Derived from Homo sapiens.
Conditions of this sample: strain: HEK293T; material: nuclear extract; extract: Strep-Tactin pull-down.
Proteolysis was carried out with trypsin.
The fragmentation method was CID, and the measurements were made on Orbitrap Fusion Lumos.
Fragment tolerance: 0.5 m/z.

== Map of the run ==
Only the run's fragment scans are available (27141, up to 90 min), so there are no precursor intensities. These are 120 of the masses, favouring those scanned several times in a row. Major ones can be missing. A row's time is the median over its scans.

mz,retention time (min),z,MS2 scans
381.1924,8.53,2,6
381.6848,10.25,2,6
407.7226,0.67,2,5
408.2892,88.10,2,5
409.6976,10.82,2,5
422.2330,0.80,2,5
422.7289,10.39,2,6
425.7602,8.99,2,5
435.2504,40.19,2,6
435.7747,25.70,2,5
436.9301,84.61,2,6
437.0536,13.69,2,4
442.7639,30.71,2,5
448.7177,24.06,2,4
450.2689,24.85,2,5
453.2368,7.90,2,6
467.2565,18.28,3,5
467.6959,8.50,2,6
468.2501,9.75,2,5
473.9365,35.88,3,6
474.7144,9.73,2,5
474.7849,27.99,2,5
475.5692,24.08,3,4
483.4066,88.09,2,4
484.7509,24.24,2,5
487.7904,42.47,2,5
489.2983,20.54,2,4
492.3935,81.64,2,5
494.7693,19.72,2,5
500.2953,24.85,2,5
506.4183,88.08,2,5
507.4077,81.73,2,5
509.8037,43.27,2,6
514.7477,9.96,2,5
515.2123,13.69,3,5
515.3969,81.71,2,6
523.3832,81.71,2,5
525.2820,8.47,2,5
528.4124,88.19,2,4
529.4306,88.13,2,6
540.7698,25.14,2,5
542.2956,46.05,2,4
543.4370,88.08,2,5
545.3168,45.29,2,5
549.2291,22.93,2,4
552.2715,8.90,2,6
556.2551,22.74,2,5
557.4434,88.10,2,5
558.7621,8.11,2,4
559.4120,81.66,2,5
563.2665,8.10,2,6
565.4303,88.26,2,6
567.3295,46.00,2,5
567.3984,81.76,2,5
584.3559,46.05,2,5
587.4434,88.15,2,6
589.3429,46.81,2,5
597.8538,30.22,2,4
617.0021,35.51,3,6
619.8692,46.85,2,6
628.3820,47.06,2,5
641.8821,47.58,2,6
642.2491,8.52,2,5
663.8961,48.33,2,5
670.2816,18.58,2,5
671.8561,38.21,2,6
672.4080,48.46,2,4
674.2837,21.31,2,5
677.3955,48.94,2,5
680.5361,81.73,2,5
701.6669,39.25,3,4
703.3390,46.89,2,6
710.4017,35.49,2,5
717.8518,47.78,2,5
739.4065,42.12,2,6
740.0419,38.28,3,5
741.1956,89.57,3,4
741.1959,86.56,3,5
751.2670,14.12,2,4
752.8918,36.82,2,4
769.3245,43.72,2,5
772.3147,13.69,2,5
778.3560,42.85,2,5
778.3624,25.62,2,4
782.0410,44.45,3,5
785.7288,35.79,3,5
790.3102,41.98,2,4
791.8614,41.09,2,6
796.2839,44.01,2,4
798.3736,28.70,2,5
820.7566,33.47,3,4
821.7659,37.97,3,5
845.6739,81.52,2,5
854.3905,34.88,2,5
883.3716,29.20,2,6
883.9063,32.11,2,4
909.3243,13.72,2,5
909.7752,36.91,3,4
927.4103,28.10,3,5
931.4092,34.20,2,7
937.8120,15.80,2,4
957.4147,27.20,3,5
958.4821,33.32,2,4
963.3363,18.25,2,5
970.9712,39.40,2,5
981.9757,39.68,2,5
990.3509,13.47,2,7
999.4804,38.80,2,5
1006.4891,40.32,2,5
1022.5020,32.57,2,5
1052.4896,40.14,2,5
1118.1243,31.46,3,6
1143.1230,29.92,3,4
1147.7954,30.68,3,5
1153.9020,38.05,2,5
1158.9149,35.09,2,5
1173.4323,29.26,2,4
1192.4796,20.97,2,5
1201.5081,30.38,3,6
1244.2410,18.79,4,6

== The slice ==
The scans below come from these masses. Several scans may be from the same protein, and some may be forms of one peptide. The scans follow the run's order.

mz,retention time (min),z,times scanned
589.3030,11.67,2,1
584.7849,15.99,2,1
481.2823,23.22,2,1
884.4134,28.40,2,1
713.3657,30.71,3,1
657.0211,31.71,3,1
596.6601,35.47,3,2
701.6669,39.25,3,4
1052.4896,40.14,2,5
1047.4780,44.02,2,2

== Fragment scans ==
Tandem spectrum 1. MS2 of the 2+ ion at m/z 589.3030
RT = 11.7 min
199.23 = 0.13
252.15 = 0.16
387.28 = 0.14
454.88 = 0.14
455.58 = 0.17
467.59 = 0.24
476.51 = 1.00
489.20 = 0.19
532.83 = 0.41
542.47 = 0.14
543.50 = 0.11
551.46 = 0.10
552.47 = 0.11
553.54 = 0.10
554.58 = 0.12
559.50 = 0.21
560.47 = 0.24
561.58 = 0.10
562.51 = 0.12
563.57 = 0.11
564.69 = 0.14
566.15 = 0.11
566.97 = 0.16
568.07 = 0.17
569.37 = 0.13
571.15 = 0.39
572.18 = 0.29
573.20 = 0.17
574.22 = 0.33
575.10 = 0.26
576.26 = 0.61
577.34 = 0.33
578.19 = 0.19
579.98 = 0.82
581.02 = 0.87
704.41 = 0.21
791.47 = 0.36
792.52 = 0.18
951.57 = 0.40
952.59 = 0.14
Identified fragments: y8++ = 476.51 | precursor-H2O++ = 579.98 | y5 = 576.26 | y9++ = 532.83 | y8 = 951.57 | y7 = 791.47 | y6 = 704.41 | y4 = 489.20 | y7 isotope = 792.52 | y8 isotope = 952.59 | b3 = 387.28 | a2 = 199.23
Peptide call: ILC[+57.0215]SKSENAR
Assignment confidence: 0.99
Source protein: Keratin, type I cuticular Ha3-II (KRT33B, Q14525) (or a close relative), a common contaminant

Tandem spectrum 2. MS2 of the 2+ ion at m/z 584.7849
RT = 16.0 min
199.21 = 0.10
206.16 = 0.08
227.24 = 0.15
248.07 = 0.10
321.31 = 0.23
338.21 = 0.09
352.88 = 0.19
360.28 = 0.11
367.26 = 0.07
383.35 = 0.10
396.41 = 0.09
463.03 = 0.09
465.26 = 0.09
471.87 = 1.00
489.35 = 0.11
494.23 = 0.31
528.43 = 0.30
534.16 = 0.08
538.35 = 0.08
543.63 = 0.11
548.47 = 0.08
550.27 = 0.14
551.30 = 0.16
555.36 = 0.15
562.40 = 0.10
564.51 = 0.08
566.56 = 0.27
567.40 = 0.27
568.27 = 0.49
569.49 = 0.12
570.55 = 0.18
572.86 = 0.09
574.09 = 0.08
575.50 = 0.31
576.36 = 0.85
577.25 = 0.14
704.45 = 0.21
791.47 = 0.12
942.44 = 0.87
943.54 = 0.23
Relative to scan 1, the neutral mass is about 9.04 Da lighter. Recurring here: scan 1's y4, y5 and y6. Moved by the same mass, divided by the ion's charge: scan 1's y8 to 942.44, y8++ to 471.87, y9++ to 528.43.
Identified fragments: y8++ = 471.87 | y8 = 942.44 | y5 = 576.36 | y9++ = 528.43 | y8 isotope = 943.54 | y6 = 704.45 | y6++ = 352.88 | b2 = 227.24 | y5 isotope = 577.25 | y7 or b7-H2O = 791.47 | y4 = 489.35 | y3 = 360.28 | a2 = 199.21 | y7++ or b7-H2O++ = 396.41 | b4 = 465.26
Peptide call: ILC[+47.9847]SKSENAR
Assignment confidence: 0.90
Source protein: Keratin, type I cuticular Ha3-II (KRT33B, Q14525) (or a close relative), a common contaminant

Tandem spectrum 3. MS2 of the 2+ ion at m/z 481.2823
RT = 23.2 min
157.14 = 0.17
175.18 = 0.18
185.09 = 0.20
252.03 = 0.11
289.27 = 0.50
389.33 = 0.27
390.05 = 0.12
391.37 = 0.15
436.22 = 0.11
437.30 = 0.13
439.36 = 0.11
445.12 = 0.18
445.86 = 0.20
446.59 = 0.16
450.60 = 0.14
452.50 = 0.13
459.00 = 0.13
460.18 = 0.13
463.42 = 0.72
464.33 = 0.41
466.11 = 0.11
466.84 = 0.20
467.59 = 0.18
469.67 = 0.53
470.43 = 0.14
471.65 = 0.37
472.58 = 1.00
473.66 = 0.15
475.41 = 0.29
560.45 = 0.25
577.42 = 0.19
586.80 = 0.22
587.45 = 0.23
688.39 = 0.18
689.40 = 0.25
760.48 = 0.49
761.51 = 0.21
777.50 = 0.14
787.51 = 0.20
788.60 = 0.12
Identified fragments: precursor-H2O++ = 472.58 | y4++ = 289.27 | y6-NH3 = 760.48 | y6++ = 389.33 | y5-NH3 = 689.40 | y6-NH3 isotope = 761.51 | b2 = 185.09 | y7++ = 445.86 | b7 = 787.51 | y4 = 577.42 | b6 = 688.39 | y1 = 175.18 | y1-H2O or a2 = 157.14 | y6 = 777.50 | b7 isotope = 788.60
Peptide call: ALAEFRVR
Assignment confidence: 0.98
Source protein: Pyruvate carboxylase, mitochondrial (PC, P11498)

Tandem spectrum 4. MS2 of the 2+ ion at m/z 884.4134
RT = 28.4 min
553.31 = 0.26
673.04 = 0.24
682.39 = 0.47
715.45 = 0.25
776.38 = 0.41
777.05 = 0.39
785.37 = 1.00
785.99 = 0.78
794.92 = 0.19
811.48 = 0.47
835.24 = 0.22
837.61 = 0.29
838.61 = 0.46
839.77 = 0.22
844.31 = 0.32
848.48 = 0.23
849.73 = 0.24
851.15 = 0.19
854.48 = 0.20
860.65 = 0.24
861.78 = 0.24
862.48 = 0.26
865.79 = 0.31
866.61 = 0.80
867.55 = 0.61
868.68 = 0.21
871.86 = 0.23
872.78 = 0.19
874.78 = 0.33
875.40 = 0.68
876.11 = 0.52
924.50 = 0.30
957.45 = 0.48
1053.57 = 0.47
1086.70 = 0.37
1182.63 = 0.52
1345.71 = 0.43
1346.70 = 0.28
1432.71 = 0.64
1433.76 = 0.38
Identified fragments: y12++ = 785.37 | precursor-H2O++ = 875.40 | y11 = 1432.71 | y9 = 1182.63 | b8 = 957.45 | y6 = 811.48 | y5 = 682.39 | y8 = 1053.57 | y10 = 1345.71 | y11 isotope = 1433.76 | b9 = 1086.70 | b7 = 844.31 | y7 = 924.50 | y10 isotope = 1346.70 | y4 = 553.31 | b6 = 715.45 | y13++ = 835.24
Peptide call: VVHSYEELEENYTR
Assignment confidence: 0.99
Source protein: Pyruvate carboxylase, mitochondrial (PC, P11498)

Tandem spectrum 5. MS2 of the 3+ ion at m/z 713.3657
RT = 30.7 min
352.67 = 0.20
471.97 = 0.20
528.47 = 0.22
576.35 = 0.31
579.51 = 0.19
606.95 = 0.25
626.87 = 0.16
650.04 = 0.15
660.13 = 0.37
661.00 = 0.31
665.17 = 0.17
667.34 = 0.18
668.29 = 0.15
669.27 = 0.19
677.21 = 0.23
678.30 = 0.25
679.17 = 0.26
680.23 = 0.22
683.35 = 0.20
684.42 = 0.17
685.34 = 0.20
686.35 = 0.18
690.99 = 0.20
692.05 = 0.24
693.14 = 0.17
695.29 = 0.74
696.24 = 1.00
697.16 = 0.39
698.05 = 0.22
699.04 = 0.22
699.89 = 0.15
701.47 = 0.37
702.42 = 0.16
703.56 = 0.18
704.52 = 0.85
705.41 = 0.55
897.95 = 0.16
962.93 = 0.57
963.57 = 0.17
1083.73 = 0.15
Identified fragments: no ion series assigned
Peptide call: not identified

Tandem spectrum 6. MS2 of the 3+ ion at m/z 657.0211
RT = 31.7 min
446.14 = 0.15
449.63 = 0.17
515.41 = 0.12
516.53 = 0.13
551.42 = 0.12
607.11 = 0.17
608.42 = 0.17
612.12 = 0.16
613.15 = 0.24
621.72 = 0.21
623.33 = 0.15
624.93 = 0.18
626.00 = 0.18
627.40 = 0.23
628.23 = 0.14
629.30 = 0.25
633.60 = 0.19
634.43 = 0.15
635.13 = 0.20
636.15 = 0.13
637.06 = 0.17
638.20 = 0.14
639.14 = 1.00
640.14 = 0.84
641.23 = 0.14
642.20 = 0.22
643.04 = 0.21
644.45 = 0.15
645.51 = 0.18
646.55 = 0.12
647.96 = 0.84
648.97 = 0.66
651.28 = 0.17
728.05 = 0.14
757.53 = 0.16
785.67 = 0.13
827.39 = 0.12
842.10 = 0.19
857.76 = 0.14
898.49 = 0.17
Identified fragments: y5-NH3 = 627.40 | b10++ = 607.11 | b7 = 898.49 | precursor-H2O+++ = 651.28 | b5-H2O = 608.42 | y6 = 757.53 | y5 = 644.45 | b12++ or y12-H2O++ = 728.05 | y14++ = 857.76 | y4 = 515.41
Peptide call: VRQLER[+0.9840]DNAELENLIR
Assignment confidence: 0.25
Other possibilities: VRQ[+0.9840]LERDNAELENLIR, 0.20; VRQLERDN[+0.9840]AELENLIR, 0.10
The peaks do not settle the modification site.
Source protein: Keratin, type I cuticular Ha3-II (KRT33B, Q14525) (or a close relative), a common contaminant, if the peptide is right

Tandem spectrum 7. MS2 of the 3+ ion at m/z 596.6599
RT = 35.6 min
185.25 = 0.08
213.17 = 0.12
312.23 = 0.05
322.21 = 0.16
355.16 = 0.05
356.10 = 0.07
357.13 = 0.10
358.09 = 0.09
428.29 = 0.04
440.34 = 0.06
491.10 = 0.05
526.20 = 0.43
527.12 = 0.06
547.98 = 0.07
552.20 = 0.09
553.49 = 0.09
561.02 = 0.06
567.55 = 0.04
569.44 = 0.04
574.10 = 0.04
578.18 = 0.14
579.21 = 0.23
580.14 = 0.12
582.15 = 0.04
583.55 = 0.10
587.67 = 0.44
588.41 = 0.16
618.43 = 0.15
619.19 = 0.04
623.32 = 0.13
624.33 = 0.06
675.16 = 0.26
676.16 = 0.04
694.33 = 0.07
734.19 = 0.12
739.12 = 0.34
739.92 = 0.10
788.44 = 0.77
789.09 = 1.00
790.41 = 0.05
Identified fragments: y14++ = 788.44 | y14+++ = 526.20 | y13++ = 739.12 | y12++ = 675.16 | y2 = 322.21 | y11++ = 618.43 | y5 = 623.32 | b2 = 213.17 | b14++ = 734.19 | b11++ = 583.55 | y4 = 552.20 | a2 = 185.25 | y6 = 694.33 | b10++ = 547.98 | y10++ = 561.02 | b4 = 440.34 | y5 isotope = 624.33 | b3 = 312.23 | y7-NH3 = 790.41
Peptide call: LVVQIDNAKLAADDFR
Assignment confidence: 0.99
Source protein: Keratin, type I cuticular Ha3-II (KRT33B, Q14525) (or a close relative), a common contaminant

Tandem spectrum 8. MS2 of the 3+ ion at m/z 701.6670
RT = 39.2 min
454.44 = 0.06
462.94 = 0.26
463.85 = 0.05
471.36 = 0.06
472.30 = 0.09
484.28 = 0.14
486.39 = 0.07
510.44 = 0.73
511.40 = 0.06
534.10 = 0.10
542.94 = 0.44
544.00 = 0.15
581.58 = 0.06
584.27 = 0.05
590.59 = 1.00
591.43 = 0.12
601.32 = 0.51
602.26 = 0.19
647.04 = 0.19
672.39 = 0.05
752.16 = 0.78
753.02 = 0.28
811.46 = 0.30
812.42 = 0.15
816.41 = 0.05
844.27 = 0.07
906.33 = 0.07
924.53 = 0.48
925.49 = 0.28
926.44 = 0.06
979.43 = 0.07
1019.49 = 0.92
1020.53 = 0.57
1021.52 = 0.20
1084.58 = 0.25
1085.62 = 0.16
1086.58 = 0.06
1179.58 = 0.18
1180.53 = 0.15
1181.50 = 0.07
Identified fragments: y9++ = 590.59 | y8 = 1019.49 | y12++ = 752.16 | y8++ = 510.44 | y8 isotope = 1020.53 | b5 = 601.32 | b8 = 924.53 | b9++ = 542.94 | b7 = 811.46 | b8 isotope = 925.49 | b8++ = 462.94 | b9 = 1084.58 | y10++ = 647.04 | b5 isotope = 602.26 | y9 = 1179.58 | b9 isotope = 1085.62 | y9 isotope = 1180.53 | b7 isotope = 812.42 | b9-H2O++ = 534.10 | b4 = 472.30 | y13++ = 816.41 | b5-NH3 = 584.27 | y5 = 672.39
Peptide call: SQQQEPLLC[+57.0215]PSYQSYFK
Assignment confidence: 0.99
Source protein: Keratin, type I cuticular Ha3-II (KRT33B, Q14525) (or a close relative), a common contaminant

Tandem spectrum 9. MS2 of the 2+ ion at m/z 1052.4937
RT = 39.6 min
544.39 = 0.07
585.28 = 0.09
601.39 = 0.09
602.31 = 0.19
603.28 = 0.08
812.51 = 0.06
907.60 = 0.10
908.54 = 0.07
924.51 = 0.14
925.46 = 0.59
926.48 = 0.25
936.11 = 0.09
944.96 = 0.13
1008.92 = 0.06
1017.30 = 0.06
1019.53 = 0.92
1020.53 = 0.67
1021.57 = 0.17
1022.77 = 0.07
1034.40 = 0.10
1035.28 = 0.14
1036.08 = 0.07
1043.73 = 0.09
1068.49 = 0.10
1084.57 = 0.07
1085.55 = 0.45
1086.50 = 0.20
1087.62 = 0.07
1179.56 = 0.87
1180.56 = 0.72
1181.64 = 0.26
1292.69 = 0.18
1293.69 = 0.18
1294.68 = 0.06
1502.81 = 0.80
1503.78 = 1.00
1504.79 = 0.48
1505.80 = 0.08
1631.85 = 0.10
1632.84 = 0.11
Identified fragments: y8 = 1019.53 | y9 = 1179.56 | y12 = 1502.81 | y9 isotope = 1180.56 | y8 isotope = 1020.53 | b8 = 925.46 | b9 = 1085.55 | b8 isotope = 926.48 | b9 isotope = 1086.50 | b5 = 602.31 | y10 = 1292.69 | y10 isotope = 1293.69 | y15++ = 944.96 | y13 isotope = 1632.84 | y13 = 1631.85 | b8-H2O = 907.60 | b9-NH3 = 1068.49 | y15-H2O++ = 936.11 | precursor-H2O++ = 1043.73 | b5-NH3 = 585.28 | b5 isotope = 603.28 | y4 = 544.39 | y16++ = 1008.92 | b7 = 812.51
Peptide call: SQQ[+0.9840]QEPLLC[+57.0215]PSYQSYFK
Assignment confidence: 0.50
Other possibilities: SQQQ[+0.9840]EPLLC[+57.0215]PSYQSYFK, 0.40
The peaks do not settle the modification site.
Source protein: Keratin, type I cuticular Ha3-II (KRT33B, Q14525) (or a close relative), a common contaminant

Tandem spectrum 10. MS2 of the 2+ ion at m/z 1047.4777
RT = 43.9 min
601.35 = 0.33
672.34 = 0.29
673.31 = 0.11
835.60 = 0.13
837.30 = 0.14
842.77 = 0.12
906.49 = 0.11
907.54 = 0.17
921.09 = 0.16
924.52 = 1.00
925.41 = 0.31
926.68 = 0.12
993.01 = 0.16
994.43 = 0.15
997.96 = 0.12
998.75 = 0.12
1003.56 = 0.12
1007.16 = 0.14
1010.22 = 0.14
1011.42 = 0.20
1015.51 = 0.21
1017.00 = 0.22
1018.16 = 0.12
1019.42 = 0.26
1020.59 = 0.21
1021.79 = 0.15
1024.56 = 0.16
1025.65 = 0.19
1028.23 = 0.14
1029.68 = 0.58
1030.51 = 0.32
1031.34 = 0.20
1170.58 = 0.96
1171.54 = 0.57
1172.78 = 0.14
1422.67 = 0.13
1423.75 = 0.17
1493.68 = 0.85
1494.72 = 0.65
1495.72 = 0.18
Identified fragments: b8 = 924.52 | y9 = 1170.58 | y12 = 1493.68 | y12 isotope = 1494.72 | y9 isotope = 1171.54 | b5 = 601.35 | b8 isotope = 925.41 | y5 = 672.34 | y8 = 1019.42 | y8 isotope = 1020.59 | b8-NH3 = 907.54 | y6 = 835.60 | b12 = 1422.67 | y5 isotope = 673.31 | b8-H2O = 906.49
Peptide call: SQQQEPLLC[+47.9847]PSYQSYFK
Assignment confidence: 0.40
Source protein: Keratin, type I cuticular Ha3-II (KRT33B, Q14525) (or a close relative), a common contaminant, if the peptide is right

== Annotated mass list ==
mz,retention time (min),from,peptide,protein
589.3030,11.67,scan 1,ILC[+57.0215]SKSENAR,"KRT33B (or a close relative), a contaminant"
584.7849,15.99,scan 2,ILC[+47.9847]SKSENAR,"KRT33B (or a close relative), a contaminant"
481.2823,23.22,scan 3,ALAEFRVR,PC
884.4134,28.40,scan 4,VVHSYEELEENYTR,PC
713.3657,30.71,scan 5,unknown,-
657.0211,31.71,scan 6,VRQLER[+0.9840]DNAELENLIR (only a guess),"KRT33B (or a close relative), a contaminant, if the peptide is right"
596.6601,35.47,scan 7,LVVQIDNAKLAADDFR,"KRT33B (or a close relative), a contaminant"
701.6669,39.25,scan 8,SQQQEPLLC[+57.0215]PSYQSYFK,"KRT33B (or a close relative), a contaminant"
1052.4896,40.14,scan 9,SQQ[+0.9840]QEPLLC[+57.0215]PSYQSYFK (site uncertain),"KRT33B (or a close relative), a contaminant"
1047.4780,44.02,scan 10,SQQQEPLLC[+47.9847]PSYQSYFK (only a guess),"KRT33B (or a close relative), a contaminant, if the peptide is right"

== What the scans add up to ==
- Scans 1, 2, 7, 8 and 9: 3 peptides of Keratin, type I cuticular Ha3-II (KRT33B, Q14525), a common contaminant. These scans cover residues 92-108 and 117-142 of its 404 residues. Each could also come from a close relative. Scans 6 and 10 may belong here too.
- Scans 3 and 4: 2 peptides of Pyruvate carboxylase, mitochondrial (PC, P11498). These scans cover residues 206-219 and 446-453 of its 1178 residues.